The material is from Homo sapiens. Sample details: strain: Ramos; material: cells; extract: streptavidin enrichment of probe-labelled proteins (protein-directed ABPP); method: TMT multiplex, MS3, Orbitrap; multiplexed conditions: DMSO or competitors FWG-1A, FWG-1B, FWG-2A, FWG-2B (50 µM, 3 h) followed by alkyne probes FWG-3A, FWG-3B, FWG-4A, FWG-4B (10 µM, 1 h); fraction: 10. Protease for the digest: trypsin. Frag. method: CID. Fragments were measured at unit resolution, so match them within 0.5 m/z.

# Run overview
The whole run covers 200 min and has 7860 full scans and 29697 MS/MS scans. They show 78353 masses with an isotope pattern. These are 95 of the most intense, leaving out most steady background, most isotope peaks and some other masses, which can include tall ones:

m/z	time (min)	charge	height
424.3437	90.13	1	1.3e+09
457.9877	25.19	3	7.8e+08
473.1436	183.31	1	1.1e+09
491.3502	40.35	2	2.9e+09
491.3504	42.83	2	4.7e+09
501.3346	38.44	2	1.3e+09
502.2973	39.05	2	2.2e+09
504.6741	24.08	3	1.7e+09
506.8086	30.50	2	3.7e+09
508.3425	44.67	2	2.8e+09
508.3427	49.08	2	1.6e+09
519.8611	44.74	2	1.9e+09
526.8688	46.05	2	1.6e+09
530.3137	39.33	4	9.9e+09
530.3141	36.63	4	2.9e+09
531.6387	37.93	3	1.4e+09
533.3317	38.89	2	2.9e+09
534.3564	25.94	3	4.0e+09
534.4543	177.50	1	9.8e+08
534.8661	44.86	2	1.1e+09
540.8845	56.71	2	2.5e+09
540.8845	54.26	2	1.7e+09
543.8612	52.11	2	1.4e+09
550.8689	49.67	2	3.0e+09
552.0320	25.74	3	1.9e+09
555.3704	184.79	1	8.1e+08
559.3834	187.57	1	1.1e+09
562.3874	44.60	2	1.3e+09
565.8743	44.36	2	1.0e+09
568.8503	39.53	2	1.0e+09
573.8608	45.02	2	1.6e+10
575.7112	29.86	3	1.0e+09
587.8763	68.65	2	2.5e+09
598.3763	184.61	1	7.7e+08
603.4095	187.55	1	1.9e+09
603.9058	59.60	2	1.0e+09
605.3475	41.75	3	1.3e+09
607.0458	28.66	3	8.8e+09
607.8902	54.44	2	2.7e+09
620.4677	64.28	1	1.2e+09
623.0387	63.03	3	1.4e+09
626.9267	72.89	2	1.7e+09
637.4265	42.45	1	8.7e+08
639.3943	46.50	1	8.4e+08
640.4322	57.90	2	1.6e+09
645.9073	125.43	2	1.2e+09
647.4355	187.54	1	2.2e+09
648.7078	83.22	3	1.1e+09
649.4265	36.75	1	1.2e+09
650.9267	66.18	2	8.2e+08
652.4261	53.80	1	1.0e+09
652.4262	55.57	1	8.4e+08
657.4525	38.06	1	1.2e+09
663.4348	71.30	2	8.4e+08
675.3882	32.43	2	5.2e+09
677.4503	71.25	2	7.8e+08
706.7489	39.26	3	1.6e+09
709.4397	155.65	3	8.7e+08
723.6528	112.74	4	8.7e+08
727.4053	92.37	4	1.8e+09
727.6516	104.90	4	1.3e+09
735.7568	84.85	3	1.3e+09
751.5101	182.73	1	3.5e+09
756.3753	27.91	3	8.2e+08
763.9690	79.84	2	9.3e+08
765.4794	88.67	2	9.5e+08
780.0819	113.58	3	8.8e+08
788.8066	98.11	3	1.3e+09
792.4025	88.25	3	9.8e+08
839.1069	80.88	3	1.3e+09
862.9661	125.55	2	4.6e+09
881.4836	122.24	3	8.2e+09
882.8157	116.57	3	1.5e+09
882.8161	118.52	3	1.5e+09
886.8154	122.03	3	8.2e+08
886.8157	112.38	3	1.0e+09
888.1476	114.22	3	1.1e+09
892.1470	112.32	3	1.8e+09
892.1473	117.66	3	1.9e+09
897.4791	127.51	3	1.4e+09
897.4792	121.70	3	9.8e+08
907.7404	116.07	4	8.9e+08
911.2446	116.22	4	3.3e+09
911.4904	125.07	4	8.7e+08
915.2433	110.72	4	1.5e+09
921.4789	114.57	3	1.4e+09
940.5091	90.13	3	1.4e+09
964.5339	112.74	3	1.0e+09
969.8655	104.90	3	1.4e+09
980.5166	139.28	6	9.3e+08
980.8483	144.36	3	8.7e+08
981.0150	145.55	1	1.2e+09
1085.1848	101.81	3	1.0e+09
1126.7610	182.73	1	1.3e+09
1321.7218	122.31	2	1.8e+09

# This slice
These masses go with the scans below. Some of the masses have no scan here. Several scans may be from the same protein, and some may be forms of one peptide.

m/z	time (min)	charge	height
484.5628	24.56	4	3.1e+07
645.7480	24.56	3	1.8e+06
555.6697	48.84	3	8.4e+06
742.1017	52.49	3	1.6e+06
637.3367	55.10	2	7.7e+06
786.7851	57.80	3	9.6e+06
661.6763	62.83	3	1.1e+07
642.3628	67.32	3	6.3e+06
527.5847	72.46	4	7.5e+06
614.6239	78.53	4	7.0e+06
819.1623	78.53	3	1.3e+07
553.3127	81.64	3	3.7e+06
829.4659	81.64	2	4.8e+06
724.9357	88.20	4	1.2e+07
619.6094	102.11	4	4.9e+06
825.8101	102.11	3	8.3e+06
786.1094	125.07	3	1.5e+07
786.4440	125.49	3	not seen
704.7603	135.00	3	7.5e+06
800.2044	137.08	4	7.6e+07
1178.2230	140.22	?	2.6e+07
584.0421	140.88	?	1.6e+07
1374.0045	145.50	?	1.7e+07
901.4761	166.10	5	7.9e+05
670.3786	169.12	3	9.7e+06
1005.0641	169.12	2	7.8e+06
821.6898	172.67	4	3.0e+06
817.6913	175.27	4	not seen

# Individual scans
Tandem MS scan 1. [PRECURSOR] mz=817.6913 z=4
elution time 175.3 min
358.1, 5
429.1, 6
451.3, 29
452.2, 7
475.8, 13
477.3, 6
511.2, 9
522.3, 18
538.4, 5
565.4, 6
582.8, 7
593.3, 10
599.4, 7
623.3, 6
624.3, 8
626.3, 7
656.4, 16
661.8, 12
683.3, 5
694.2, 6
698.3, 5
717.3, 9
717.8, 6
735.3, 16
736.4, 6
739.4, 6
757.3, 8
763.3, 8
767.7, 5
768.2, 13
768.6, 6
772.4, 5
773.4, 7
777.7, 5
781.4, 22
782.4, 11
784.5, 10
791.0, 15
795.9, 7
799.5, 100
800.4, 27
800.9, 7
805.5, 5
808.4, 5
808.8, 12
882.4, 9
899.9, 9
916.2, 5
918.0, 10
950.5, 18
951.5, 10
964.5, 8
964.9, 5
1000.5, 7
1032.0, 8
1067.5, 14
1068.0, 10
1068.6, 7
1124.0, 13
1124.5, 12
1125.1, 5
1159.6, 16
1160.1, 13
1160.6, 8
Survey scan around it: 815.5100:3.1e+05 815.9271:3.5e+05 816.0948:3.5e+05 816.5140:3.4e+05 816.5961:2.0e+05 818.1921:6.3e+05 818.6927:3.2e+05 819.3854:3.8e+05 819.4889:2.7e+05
Peptide: [TMTpro]-TSLYLAASASAEFFADIALAPMEAAK[TMTpro] (confidence 90%)
Source protein: Solute carrier family 25 member 3 (SLC25A3, Q00325)
Explained peaks: 451.3: y1, 452.2: y1 iso1, 475.8: y6^2+, 511.2: y7^2+, 522.3: y2, 593.3: y3, 717.3: y11^2+, 808.8: b13^2+, 882.4: b14^2+ or b5, 899.9: y14^2+, 918.0: b15^2+, 950.5: y6, 951.5: y6 iso1, 964.5: y15^2+, 1032.0: b17^2+, 1067.5: b18^2+, 1124.0: b19^2+, 1159.6: b20^2+

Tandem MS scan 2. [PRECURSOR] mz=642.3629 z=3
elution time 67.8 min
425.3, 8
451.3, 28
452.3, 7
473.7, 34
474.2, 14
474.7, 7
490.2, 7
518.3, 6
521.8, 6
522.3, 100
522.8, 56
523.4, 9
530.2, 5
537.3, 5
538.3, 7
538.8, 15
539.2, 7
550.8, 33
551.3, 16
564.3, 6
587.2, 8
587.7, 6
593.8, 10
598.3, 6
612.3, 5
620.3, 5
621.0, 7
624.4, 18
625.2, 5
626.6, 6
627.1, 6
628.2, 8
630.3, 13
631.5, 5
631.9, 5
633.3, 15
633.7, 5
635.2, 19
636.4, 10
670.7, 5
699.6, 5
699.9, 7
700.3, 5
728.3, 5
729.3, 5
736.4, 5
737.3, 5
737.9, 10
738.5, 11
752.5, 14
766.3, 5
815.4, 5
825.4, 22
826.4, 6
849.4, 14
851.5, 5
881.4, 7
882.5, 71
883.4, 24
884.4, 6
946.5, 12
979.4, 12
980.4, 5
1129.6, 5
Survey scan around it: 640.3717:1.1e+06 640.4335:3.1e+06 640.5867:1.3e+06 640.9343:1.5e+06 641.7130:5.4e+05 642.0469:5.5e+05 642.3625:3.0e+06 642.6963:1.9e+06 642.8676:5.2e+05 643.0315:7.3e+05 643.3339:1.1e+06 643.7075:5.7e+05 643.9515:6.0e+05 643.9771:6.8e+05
Peptide: [TMTpro]-FTNSAGPPPPGFK[TMTpro] (confidence 99%)
Source protein: Store-operated calcium entry-associated regulatory factor (SARAF, Q96BY9)
Explained peaks: 425.3: y5^2+, 451.3: y1, 473.7: y6^2+, 490.2: b7^2+, 522.3: y7^2+, 538.8: b8^2+, 550.8: y8^2+, 587.2: b9^2+, 598.3: y2, 630.3: y10^2+, 736.4: b4-18, 737.9: b12^2+ or y12^2+, 752.5: y4, 825.4: b5, 826.4: b5 iso1, 849.4: y5, 882.5: b6, 883.4: b6 iso1, 946.5: y6, 979.4: b7, 980.4: b7 iso1

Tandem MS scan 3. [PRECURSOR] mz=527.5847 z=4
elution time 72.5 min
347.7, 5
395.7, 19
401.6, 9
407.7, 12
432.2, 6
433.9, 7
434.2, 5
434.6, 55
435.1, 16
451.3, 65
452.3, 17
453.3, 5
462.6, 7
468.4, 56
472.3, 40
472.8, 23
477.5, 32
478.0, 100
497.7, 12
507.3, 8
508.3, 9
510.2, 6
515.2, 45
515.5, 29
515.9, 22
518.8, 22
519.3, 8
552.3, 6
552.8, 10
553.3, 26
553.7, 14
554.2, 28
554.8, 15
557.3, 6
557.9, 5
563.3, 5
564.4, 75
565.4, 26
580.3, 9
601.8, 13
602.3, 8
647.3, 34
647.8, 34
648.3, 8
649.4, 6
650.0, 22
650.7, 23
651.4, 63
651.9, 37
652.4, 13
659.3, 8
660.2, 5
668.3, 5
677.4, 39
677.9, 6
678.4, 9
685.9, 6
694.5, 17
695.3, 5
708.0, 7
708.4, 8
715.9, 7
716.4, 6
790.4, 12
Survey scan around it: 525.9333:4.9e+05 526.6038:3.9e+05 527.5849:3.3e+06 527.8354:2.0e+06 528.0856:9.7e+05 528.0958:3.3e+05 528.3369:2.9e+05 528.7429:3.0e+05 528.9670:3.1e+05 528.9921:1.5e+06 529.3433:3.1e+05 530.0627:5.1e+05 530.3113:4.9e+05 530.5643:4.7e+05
Peptide: [TMTpro]-QK[TMTpro]EIWHLLK[TMTpro] (confidence 98%)
Source protein: Inhibitor of nuclear factor kappa-B kinase subunit alpha (CHUK, O15111)
Explained peaks: 407.7: y4^2+, 451.3: y1, 452.3: y1 iso1, 478.0: b6^3+, 554.2: b4^2+, 557.3: y6^2+, 564.4: y2, 565.4: y2 iso1, 647.3: b5^2+, 677.4: y3, 715.9: b6^2+

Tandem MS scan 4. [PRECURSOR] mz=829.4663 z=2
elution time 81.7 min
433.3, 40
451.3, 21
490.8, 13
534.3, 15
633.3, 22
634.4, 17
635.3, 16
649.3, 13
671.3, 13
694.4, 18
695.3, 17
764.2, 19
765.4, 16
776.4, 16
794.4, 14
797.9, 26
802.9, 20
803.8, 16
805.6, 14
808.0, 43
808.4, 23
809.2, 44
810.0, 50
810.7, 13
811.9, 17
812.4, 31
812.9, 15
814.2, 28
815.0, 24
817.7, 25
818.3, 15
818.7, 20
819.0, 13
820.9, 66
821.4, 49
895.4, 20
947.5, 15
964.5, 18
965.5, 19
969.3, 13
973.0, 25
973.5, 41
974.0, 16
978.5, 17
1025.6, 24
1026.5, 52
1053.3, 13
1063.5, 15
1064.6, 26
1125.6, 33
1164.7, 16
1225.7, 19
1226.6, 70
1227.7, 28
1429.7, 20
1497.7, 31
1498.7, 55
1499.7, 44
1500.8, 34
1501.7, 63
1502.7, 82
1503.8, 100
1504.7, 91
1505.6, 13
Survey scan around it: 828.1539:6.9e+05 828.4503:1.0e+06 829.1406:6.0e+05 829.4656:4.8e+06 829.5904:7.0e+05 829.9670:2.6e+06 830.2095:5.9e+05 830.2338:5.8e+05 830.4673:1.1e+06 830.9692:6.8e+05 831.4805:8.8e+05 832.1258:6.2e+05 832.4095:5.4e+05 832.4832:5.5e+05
Peptide: [TMTpro]-QTVMTVVYGVTR (confidence 90%)
Source protein: DNA-directed RNA polymerase, mitochondrial (POLRMT, O00411)
Explained peaks: 433.3: b1, 534.3: b2, 633.3: b3, 694.4: y6, 764.2: b4, 776.4: y7-17, 820.9: p-18^2+, 821.4: p-17^2+, 947.5: b6-17, 964.5: b6, 1025.6: y9, 1063.5: b7, 1225.7: y11, 1226.6: b8, 1227.7: b8 iso1

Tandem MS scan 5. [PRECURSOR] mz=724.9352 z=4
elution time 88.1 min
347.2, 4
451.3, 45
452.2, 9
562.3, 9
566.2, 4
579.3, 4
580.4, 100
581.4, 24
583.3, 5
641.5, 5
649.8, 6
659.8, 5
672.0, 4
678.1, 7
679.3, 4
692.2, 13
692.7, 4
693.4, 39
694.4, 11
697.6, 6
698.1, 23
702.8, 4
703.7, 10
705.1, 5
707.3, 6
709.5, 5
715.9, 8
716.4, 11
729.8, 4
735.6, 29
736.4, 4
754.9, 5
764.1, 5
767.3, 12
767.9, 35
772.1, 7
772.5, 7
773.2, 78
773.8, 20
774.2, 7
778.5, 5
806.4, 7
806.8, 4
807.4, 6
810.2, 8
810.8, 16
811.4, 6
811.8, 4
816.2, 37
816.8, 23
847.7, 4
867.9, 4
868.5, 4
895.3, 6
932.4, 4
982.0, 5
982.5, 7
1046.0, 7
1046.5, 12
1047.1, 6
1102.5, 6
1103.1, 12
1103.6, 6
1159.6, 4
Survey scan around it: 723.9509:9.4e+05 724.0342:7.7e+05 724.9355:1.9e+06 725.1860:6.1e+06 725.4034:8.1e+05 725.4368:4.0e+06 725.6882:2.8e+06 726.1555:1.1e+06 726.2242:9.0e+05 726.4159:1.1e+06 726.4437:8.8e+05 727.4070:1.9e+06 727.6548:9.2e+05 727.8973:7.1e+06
Peptide: NVQQIGILK[TMTpro]PHPAYVQLLEK[TMTpro] (confidence 99%)
Source protein: DNA-directed RNA polymerase, mitochondrial (POLRMT, O00411)
Explained peaks: 451.3: y1, 580.4: y2, 581.4: y2 iso1, 583.3: b5, 693.4: y3, 694.4: y3 iso1, 698.1: b16^3+, 735.6: b17^3+ or b7-18, 767.3: b11^2+, 773.2: b18^3+, 810.2: y16^3+ or b19-18^3+, 1046.5: b16^2+, 1103.1: b17^2+

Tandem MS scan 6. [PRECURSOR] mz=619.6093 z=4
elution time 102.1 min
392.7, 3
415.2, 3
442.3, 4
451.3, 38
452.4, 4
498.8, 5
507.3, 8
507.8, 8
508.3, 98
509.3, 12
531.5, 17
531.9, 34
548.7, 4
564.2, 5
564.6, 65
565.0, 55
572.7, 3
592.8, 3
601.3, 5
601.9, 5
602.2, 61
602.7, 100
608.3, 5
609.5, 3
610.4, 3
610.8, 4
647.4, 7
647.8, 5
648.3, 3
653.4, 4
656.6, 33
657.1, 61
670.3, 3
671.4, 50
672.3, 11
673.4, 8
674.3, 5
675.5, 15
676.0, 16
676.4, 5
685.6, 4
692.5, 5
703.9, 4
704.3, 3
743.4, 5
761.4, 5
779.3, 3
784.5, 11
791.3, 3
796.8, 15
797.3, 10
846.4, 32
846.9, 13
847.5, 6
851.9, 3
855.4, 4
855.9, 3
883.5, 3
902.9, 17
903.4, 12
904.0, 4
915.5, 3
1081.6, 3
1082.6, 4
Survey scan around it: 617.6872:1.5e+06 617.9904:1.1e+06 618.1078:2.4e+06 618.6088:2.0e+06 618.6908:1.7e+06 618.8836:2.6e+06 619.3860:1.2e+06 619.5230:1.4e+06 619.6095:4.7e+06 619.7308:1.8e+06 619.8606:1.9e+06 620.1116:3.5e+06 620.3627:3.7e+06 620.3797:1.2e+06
Peptide: [TMTpro]-DHPAVAATLNNLAVLYGK[TMTpro] (confidence 95%)
Source protein: Kinesin light chain 1 (KLC1, Q07866) (or a close relative)
Explained peaks: 451.3: y1, 452.4: y1 iso1, 508.3: y2, 509.3: y2 iso1, 671.4: y3, 672.3: y3 iso1, 784.5: y4, 796.8: b13^2+, 846.4: b14^2+, 883.5: y5, 903.4: b15^2+

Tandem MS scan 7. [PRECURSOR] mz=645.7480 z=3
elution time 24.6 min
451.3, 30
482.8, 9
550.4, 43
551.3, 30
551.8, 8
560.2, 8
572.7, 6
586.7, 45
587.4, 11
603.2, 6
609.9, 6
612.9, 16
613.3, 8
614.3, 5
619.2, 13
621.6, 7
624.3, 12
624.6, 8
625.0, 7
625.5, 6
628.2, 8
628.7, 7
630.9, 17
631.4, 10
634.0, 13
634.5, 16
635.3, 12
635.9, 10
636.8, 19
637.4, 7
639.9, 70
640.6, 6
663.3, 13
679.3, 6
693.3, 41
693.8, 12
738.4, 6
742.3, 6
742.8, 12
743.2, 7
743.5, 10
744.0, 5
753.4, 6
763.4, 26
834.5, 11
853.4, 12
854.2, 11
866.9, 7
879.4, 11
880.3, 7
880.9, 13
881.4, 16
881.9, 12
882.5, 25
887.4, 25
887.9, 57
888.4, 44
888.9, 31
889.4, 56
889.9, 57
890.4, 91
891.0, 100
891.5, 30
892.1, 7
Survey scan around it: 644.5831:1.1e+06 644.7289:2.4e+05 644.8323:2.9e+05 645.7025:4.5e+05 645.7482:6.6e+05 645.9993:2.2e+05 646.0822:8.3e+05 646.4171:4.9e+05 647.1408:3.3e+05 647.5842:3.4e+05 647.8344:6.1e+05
Peptide: [TMTpro]-K[TMTpro]LNHANVVK[TMTpro] (confidence 95%)
Source protein: Inhibitor of nuclear factor kappa-B kinase subunit alpha (CHUK, O15111) (or a close relative)
Explained peaks: 451.3: y1, 482.8: b3^2+, 550.4: y2, 586.7: b5^2+, 639.9: p-18^3+, 693.3: b7^2+, 743.2: b8^2+, 763.4: y4, 834.5: y5

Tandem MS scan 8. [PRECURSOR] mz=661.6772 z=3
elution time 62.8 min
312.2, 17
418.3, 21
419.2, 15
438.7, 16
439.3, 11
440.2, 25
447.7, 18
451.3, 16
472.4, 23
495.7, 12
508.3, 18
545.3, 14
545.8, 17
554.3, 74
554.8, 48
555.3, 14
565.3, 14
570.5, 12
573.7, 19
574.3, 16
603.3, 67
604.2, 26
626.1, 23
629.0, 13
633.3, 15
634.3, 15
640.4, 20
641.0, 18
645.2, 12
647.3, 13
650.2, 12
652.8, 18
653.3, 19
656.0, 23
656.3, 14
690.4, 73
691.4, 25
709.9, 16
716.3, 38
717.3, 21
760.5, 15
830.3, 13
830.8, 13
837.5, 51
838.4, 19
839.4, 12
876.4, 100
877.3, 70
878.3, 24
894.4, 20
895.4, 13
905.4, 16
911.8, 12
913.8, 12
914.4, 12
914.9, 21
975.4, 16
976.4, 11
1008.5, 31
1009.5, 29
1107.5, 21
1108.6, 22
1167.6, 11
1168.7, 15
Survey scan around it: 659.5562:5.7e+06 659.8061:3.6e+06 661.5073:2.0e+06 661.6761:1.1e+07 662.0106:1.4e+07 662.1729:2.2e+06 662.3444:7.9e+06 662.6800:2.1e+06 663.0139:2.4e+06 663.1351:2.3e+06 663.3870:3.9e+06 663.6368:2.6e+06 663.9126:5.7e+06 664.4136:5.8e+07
Peptide: [TMTpro]-LGTGGFGNVC[Carbamidomethyl]LYQHR (confidence 99%)
Source protein: Inhibitor of nuclear factor kappa-B kinase subunit alpha (CHUK, O15111)
Explained peaks: 312.2: y2, 418.3: b1, 438.7: y6^2+ or b7-18^2+, 440.2: y3, 447.7: b7^2+, 545.3: y8^2+ or b9-18^2+, 554.3: b9^2+, 573.7: y9^2+, 603.3: y4, 604.2: y4 iso1, 633.3: b4, 647.3: y10^2+, 656.0: p-18^3+, 690.4: b5, 691.4: b5 iso1, 716.3: y5, 717.3: y5 iso1, 837.5: b6, 838.4: b6 iso1, 876.4: y6, 877.3: y6 iso1, 894.4: b7, 895.4: b7 iso1, 905.4: b14^2+, 975.4: y7, 976.4: y7 iso1, 1008.5: b8, 1107.5: b9

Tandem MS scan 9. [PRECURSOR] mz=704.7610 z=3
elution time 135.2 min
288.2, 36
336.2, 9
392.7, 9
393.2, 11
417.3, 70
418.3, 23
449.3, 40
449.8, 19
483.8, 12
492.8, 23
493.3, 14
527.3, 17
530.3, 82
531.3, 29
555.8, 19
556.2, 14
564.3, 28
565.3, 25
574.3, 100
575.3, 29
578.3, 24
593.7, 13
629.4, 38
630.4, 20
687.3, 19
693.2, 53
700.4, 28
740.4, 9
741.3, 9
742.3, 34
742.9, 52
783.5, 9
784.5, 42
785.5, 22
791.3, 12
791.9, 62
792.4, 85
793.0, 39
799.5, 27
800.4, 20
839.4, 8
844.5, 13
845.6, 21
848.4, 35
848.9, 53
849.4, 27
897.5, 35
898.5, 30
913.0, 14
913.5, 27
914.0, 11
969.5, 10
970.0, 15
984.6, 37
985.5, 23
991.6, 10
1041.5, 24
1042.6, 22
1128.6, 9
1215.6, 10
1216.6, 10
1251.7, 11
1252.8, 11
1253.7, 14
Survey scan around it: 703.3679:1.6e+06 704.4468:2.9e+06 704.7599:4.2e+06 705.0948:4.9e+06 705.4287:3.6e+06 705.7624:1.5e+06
Peptide: [TMTpro]-VAVPLLSSGGQVAVLELR (confidence 99%)
Source protein: Coronin-7 (CORO7, P57737)
Explained peaks: 288.2: y2, 417.3: y3, 418.3: y3 iso1, 449.3: b6^2+, 492.8: y9^2+, 530.3: y4, 531.3: y4 iso1, 555.8: y11-18^2+ or b9-18^2+, 574.3: b3, 575.3: b3 iso1, 593.7: b10^2+, 629.4: y5, 630.4: y5 iso1, 700.4: y6, 742.9: b13^2+, 784.5: b5, 785.5: b5 iso1, 792.4: b14^2+, 799.5: y7, 848.9: b15^2+, 897.5: b6, 913.0: b16^2+, 969.5: b17^2+, 984.6: y9 or b7, 1041.5: y10, 1128.6: y11 or b9, 1215.6: y12

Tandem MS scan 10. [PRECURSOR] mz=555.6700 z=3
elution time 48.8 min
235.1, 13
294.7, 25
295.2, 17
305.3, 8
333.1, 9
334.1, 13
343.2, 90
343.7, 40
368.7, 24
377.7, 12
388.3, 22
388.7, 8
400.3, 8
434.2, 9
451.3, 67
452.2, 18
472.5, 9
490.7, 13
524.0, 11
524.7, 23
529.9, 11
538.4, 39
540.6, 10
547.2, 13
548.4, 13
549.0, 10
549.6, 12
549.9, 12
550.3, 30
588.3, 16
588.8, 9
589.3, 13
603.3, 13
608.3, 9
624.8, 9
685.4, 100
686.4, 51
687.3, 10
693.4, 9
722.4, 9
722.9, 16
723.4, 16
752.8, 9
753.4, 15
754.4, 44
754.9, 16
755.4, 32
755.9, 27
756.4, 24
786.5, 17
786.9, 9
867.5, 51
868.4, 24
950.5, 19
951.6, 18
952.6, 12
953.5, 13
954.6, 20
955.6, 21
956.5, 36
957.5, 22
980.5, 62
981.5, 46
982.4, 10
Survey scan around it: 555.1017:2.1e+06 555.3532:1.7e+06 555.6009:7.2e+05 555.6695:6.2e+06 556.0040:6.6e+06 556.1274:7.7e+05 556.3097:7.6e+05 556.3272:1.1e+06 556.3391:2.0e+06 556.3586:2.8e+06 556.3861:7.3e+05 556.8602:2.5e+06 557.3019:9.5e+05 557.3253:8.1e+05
Peptide: [TMTpro]-YQSALLPHK[TMTpro] (confidence 85%); alternatively another sequence or form (confidence 15%)
Source protein: Transmembrane protein 126A (TMEM126A, Q9H061)
Explained peaks: 294.7: y2^2+, 343.2: y3^2+, 377.7: b4^2+, 451.3: y1, 452.2: y1 iso1, 490.7: b6^2+, 549.9: p-18^3+, 588.3: y2, 608.3: b8^2+, 685.4: y3, 686.4: y3 iso1, 754.4: b4, 867.5: b5, 868.4: b5 iso1, 980.5: b6, 981.5: b6 iso1

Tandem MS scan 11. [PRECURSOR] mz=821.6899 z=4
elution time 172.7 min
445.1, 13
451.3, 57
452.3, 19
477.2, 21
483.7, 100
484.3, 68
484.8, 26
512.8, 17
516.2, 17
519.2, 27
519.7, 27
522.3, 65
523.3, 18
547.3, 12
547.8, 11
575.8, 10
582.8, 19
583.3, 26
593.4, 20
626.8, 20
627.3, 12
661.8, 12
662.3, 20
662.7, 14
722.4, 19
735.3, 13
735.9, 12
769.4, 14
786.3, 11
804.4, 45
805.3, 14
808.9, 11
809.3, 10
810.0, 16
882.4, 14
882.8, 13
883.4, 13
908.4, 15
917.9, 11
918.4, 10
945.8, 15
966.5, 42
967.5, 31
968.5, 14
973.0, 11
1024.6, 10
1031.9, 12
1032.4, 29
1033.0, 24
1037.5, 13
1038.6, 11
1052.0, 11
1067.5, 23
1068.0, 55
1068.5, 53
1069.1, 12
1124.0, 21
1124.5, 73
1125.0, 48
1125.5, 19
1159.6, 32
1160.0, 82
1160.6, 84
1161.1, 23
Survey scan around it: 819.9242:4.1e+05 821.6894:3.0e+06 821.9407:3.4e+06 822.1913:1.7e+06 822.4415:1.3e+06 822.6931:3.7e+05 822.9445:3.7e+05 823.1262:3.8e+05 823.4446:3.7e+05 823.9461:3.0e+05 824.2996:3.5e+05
Against scan 1, this peptide measures about 15.99 Da heavier. Recurring here: scan 1's b13^2+, b15^2+, b17^2+, b20^2+, y1, y2 and y3. Moved by the same mass, divided by the ion's charge: scan 1's y6 to 966.5, y6^2+ to 483.7.
Peptide: [TMTpro]-TSLYLAASASAEFFADIALAPM[Oxidation]EAAK[TMTpro] (confidence 99%)
Source protein: Solute carrier family 25 member 3 (SLC25A3, Q00325)
Explained peaks: 451.3: y1, 452.3: y1 iso1, 483.7: y6^2+, 522.3: y2, 523.3: y2 iso1, 593.4: y3, 722.4: y4, 769.4: b4, 808.9: b13^2+, 882.4: b5 or b14^2+, 917.9: b15^2+, 966.5: y6, 967.5: y6 iso1, 1024.6: b7, 1031.9: b17^2+, 1037.5: y7, 1038.6: y7 iso1, 1068.0: b18^2+, 1124.5: b19^2+, 1160.0: b20^2+

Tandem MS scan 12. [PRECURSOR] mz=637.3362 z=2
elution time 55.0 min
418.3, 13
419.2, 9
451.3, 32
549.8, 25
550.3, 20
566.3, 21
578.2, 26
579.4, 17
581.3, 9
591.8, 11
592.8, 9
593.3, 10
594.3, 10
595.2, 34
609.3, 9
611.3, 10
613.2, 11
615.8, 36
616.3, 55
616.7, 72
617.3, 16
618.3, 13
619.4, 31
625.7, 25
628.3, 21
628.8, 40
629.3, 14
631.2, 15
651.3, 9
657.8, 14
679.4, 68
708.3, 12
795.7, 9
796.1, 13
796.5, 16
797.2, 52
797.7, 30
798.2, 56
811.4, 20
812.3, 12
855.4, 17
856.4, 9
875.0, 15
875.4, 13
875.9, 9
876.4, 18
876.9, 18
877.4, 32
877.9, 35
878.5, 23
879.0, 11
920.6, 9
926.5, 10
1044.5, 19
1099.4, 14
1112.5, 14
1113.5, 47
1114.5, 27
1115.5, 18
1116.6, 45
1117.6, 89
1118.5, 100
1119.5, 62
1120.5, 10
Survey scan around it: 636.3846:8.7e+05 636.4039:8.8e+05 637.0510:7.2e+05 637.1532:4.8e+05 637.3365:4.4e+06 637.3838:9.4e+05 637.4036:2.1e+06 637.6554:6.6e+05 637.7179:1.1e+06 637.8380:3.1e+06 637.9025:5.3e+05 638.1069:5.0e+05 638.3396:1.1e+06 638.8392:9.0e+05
Peptide: [TMTpro]-NFLPC[Carbamidomethyl]YR (confidence 55%); alternatively another sequence or form (confidence 45%)
Source protein: Protein Niban 3 (NIBAN3, Q86XR2), if the peptide is right
Explained peaks: 566.3: b2, 595.2: y4, 628.3: p-18^2+, 651.3: a3, 679.4: b3, 708.3: y5, 855.4: y6, 856.4: y6 iso1, 1099.4: b6

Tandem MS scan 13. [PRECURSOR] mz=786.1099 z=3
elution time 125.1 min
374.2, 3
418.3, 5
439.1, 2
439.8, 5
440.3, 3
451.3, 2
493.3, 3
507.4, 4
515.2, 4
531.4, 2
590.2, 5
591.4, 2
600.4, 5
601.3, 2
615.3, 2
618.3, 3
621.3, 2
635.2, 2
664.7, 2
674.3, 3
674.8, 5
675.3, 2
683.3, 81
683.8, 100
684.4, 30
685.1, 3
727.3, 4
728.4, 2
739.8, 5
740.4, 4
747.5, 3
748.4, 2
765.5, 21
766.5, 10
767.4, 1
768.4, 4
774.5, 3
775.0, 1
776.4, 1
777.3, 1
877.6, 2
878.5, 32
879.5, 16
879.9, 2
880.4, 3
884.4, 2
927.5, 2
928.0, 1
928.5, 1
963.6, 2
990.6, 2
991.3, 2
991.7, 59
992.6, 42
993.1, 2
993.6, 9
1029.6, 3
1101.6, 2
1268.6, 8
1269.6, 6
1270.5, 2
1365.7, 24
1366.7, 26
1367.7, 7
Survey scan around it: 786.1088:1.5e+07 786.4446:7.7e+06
Peptide: [TMTpro]-IISFLLPPDESLHSLQSR (confidence 99%)
Source protein: Inhibitor of nuclear factor kappa-B kinase subunit alpha (CHUK, O15111)
Explained peaks: 418.3: b1, 531.4: b2, 590.2: y5, 591.4: y5 iso1, 600.4: b3-18, 601.3: b3-18 iso1, 618.3: b3, 683.8: y12^2+, 727.3: y6, 728.4: y6 iso1, 739.8: y13^2+, 747.5: b4-18, 748.4: b4-18 iso1, 765.5: b4, 766.5: b4 iso1, 878.5: b5, 879.5: b5 iso1, 963.6: a6, 991.7: b6, 992.6: b6 iso1, 1268.6: y11, 1269.6: y11 iso1, 1365.7: y12

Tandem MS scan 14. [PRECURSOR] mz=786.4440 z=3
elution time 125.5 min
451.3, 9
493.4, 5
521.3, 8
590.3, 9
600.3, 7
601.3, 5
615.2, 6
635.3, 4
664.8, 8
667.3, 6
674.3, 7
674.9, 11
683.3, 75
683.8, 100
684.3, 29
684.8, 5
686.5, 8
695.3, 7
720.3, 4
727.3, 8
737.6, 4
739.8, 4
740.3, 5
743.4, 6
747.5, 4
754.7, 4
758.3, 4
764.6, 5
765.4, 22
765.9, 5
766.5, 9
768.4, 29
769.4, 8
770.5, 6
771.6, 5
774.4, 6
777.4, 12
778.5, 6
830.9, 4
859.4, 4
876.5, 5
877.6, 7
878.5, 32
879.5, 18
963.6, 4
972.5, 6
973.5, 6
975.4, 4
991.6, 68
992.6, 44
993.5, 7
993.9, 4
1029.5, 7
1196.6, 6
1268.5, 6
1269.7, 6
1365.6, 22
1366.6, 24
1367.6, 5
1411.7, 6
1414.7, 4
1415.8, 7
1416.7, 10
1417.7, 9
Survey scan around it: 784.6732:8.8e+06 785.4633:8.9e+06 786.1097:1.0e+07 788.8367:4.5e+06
Peptide: [TMTpro]-IISFLLPPDESLHSLQSR as its M+1 isotope (confidence 75%); alternatively another sequence or form (confidence 25%)
Source protein: Inhibitor of nuclear factor kappa-B kinase subunit alpha (CHUK, O15111), if the peptide is right
Explained peaks: 590.3: y5 or a3, 683.8: y12^2+, 727.3: y6, 739.8: y13^2+, 765.4: b4, 878.5: b5, 879.5: b5 iso1, 963.6: a6, 991.6: b6, 992.6: b6 iso1, 1268.5: y11, 1269.7: y11 iso1, 1365.6: y12, 1411.7: b10-18

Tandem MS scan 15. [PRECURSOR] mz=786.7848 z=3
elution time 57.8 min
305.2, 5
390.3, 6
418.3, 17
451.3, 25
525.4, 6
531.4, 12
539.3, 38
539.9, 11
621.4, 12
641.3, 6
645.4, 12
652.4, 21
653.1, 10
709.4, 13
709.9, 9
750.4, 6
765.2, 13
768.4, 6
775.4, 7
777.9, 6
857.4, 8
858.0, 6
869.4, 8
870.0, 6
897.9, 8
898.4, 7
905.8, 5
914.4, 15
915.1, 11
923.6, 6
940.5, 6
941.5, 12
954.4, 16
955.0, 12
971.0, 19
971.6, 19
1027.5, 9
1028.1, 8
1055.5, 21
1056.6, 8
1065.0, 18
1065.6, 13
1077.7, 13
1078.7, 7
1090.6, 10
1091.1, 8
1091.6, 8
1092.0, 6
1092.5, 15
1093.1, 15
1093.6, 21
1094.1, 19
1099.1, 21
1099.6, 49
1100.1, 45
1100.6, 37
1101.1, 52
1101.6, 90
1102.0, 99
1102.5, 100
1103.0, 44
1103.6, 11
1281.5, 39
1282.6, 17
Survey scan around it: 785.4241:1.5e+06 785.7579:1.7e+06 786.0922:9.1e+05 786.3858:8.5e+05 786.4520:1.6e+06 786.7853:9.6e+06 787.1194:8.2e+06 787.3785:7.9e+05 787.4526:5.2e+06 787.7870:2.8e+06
Peptide: [TMTpro]-LLNK[TMTpro]PENC[Carbamidomethyl]C[Carbamidomethyl]GLK[TMTpro] (confidence 99%)
Source protein: Inhibitor of nuclear factor kappa-B kinase subunit alpha (CHUK, O15111)
Explained peaks: 390.3: a1, 418.3: b1, 451.3: y1, 531.4: b2, 539.3: b4^2+, 621.4: y3, 641.3: y8^2+, 645.4: b3, 652.4: b6^2+, 709.4: b7^2+, 857.4: y9^2+, 869.4: b9^2+, 897.9: b10^2+, 914.4: y10^2+, 923.6: y5-18, 941.5: y5, 954.4: b11^2+, 971.0: y11^2+, 1055.5: y6, 1056.6: y6 iso1, 1077.7: b4, 1078.7: b4 iso1, 1281.5: y8, 1282.6: y8 iso1

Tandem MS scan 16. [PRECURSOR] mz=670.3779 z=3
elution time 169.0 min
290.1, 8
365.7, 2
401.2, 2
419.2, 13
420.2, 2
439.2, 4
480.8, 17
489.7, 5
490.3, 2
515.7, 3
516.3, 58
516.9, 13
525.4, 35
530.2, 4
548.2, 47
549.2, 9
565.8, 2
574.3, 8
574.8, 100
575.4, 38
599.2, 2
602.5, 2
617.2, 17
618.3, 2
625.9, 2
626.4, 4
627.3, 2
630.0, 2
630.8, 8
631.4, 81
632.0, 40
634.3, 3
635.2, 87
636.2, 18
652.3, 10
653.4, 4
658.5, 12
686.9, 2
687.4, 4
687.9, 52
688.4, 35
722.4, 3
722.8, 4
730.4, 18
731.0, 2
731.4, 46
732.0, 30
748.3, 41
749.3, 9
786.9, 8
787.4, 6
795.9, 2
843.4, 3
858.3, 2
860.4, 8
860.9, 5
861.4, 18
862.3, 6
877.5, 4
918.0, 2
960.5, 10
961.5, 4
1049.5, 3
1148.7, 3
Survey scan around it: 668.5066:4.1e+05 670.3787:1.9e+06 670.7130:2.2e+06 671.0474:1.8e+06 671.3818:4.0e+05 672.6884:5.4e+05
Peptide: [TMTpro]-LQALFTAVLLSEEDR (confidence 99%)
Source protein: DNA-directed RNA polymerase, mitochondrial (POLRMT, O00411)
Explained peaks: 290.1: y2, 419.2: y3, 420.2: y3 iso1, 480.8: y8^2+, 516.3: y9^2+, 525.4: b7^2+, 530.2: y4-18, 548.2: y4, 549.2: y4 iso1, 565.8: b8-18^2+, 574.8: b8^2+, 617.2: y5-18 or b3, 631.4: b9^2+, 635.2: y5, 636.2: y5 iso1, 687.9: b10^2+, 730.4: b4, 731.4: b11^2+, 748.3: y6, 749.3: y6 iso1, 843.4: y7-18, 861.4: y7, 862.3: y7 iso1, 877.5: b5, 918.0: b14^2+, 960.5: y8, 1049.5: b7, 1148.7: b8

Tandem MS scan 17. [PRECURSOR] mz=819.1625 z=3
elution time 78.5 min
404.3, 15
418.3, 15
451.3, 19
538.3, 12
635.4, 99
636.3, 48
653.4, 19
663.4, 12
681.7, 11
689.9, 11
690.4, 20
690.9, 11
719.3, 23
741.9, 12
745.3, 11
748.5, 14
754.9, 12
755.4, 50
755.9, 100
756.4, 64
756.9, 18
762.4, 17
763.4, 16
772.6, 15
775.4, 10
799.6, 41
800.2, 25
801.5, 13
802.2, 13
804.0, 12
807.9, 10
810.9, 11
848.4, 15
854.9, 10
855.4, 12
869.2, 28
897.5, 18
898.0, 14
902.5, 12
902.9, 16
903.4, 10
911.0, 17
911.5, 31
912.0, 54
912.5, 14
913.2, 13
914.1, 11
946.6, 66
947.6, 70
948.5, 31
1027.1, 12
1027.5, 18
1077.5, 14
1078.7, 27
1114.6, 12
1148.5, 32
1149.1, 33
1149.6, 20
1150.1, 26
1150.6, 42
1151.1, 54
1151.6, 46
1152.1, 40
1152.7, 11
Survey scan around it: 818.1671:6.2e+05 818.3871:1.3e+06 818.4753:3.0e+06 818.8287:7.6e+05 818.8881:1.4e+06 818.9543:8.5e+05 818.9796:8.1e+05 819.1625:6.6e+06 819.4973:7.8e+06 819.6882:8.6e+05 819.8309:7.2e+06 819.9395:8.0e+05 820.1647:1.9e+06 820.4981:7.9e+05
Peptide: [TMTpro]-VC[Carbamidomethyl]VVSVEK[TMTpro]PTLPSK[TMTpro] (confidence 99%)
Source protein: DNA-directed RNA polymerase, mitochondrial (POLRMT, O00411)
Explained peaks: 404.3: b1, 451.3: y1, 538.3: y2, 635.4: y3, 636.3: y3 iso1, 663.4: b3, 690.4: y7^2+, 748.5: y4, 755.9: b8^2+, 762.4: b4, 804.0: y9^2+ or b9^2+, 897.5: y11^2+, 911.5: b11^2+, 946.6: y6, 1027.1: y13^2+, 1077.5: b7

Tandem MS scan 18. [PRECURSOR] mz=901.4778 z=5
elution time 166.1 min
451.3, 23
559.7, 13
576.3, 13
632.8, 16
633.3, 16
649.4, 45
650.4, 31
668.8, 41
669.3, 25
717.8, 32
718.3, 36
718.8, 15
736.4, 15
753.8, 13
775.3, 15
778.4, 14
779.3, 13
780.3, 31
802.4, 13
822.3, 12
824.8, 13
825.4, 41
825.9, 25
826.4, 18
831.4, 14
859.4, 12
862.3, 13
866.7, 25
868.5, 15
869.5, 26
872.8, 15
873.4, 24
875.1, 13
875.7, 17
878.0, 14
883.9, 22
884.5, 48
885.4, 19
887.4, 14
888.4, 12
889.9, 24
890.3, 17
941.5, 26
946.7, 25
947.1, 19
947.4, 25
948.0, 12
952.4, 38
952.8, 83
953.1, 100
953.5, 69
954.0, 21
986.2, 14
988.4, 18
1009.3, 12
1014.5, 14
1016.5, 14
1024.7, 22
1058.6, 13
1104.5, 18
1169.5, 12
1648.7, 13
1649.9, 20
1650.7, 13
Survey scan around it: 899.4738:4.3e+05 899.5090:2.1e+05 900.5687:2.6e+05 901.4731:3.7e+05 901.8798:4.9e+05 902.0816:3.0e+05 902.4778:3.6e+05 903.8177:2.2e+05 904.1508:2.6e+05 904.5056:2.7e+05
Peptide: [TMTpro]-AAEPTLTFEAVDVPM[Oxidation]LC[Carbamidomethyl]PPLPWTSPHSGAFLLSPTK[TMTpro] as its M+1 isotope (confidence 85%); alternatively another sequence or form (confidence 15%)
Source protein: DNA-directed RNA polymerase, mitochondrial (POLRMT, O00411)
Explained peaks: 451.3: y1, 576.3: b3, 649.4: y3, 736.4: y4, 831.4: y5-18, 869.5: b6-18, 887.4: b6, 952.4: y23^3+, 988.4: b7, 1169.5: y19^2+, 1648.7: b13

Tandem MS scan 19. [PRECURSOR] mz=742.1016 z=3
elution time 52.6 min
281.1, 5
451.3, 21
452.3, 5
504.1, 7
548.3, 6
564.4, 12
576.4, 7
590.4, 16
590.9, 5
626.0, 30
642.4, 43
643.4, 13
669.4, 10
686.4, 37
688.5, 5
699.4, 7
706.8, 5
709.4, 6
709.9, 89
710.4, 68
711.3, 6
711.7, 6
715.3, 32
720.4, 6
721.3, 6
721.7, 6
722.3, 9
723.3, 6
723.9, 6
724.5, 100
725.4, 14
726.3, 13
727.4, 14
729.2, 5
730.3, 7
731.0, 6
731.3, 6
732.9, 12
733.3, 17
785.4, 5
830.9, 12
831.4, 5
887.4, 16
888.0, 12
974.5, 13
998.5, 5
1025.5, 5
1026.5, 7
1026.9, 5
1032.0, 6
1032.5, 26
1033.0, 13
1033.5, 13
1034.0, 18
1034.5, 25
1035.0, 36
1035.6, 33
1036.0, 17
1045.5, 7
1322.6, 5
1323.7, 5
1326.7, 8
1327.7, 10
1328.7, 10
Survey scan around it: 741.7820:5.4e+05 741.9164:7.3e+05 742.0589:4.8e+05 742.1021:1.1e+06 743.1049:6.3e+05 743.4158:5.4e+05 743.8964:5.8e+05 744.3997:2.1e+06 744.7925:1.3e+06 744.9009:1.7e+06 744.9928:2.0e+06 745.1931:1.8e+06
Peptide: [TMTpro]-TK[TMTpro]NNLASC[Carbamidomethyl]YLK[TMTpro] (confidence 99%)
Source protein: Kinesin light chain 1 (KLC1, Q07866) (or a close relative)
Explained peaks: 451.3: y1, 452.3: y1 iso1, 564.4: y2, 590.4: b5^2+, 626.0: b6^2+, 669.4: b7^2+, 709.4: y3-18, 710.4: y3-17, 711.3: y3-17 iso1, 727.4: y3, 830.9: b9^2+, 887.4: y4, 888.0: b10^2+, 974.5: y5, 1045.5: y6

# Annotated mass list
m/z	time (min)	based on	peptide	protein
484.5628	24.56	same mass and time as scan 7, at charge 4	[TMTpro]-K[TMTpro]LNHANVVK[TMTpro]	CHUK (or a close relative)
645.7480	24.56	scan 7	[TMTpro]-K[TMTpro]LNHANVVK[TMTpro]	CHUK (or a close relative)
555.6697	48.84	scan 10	[TMTpro]-YQSALLPHK[TMTpro]	TMEM126A
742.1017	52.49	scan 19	[TMTpro]-TK[TMTpro]NNLASC[Carbamidomethyl]YLK[TMTpro]	KLC1 (or a close relative)
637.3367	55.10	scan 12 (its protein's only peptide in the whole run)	[TMTpro]-NFLPC[Carbamidomethyl]YR (uncertain)	NIBAN3, if the peptide is right (rests on one peptide)
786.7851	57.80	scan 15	[TMTpro]-LLNK[TMTpro]PENC[Carbamidomethyl]C[Carbamidomethyl]GLK[TMTpro]	CHUK
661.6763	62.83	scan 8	[TMTpro]-LGTGGFGNVC[Carbamidomethyl]LYQHR	CHUK
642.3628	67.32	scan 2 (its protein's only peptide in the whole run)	[TMTpro]-FTNSAGPPPPGFK[TMTpro]	SARAF (rests on one peptide)
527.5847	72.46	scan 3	[TMTpro]-QK[TMTpro]EIWHLLK[TMTpro]	CHUK
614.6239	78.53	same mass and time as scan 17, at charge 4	[TMTpro]-VC[Carbamidomethyl]VVSVEK[TMTpro]PTLPSK[TMTpro]	POLRMT
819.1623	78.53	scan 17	[TMTpro]-VC[Carbamidomethyl]VVSVEK[TMTpro]PTLPSK[TMTpro]	POLRMT
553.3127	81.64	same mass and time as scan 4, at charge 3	[TMTpro]-QTVMTVVYGVTR	POLRMT
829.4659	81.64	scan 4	[TMTpro]-QTVMTVVYGVTR	POLRMT
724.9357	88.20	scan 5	NVQQIGILK[TMTpro]PHPAYVQLLEK[TMTpro]	POLRMT
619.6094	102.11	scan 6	[TMTpro]-DHPAVAATLNNLAVLYGK[TMTpro]	KLC1 (or a close relative)
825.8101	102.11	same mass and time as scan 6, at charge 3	[TMTpro]-DHPAVAATLNNLAVLYGK[TMTpro]	KLC1 (or a close relative)
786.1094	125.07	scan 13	[TMTpro]-IISFLLPPDESLHSLQSR	CHUK
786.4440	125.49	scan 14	[TMTpro]-IISFLLPPDESLHSLQSR as its M+1 isotope (uncertain)	CHUK, if the peptide is right
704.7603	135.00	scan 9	[TMTpro]-VAVPLLSSGGQVAVLELR	CORO7
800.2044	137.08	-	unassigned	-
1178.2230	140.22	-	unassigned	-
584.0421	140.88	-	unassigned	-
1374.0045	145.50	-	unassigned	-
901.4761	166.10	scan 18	[TMTpro]-AAEPTLTFEAVDVPM[Oxidation]LC[Carbamidomethyl]PPLPWTSPHSGAFLLSPTK[TMTpro] as its M+1 isotope	POLRMT
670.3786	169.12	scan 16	[TMTpro]-LQALFTAVLLSEEDR	POLRMT
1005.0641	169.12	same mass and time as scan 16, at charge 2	[TMTpro]-LQALFTAVLLSEEDR	POLRMT
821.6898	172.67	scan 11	[TMTpro]-TSLYLAASASAEFFADIALAPM[Oxidation]EAAK[TMTpro]	SLC25A3
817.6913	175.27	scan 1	[TMTpro]-TSLYLAASASAEFFADIALAPMEAAK[TMTpro]	SLC25A3

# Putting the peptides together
- Scans 3, 7, 8, 13 and 15: 5 peptides of Inhibitor of nuclear factor kappa-B kinase subunit alpha (CHUK, O15111). These scans cover residues 21-35, 67-75, 106-117, 323-340 and 647-655 of its 745 residues. 1 of the peptides could also come from a close relative. Scan 14 may belong here too.
- Scans 4, 5, 16, 17 and 18: 5 peptides of DNA-directed RNA polymerase, mitochondrial (POLRMT, O00411). These scans cover residues 330-344, 412-425, 614-669 and 992-1003 of its 1230 residues.
- Scans 6 and 19: 2 peptides of Kinesin light chain 1 (KLC1, Q07866). These scans cover residues 292-309 and 383-393 of its 573 residues. Each could also come from a close relative.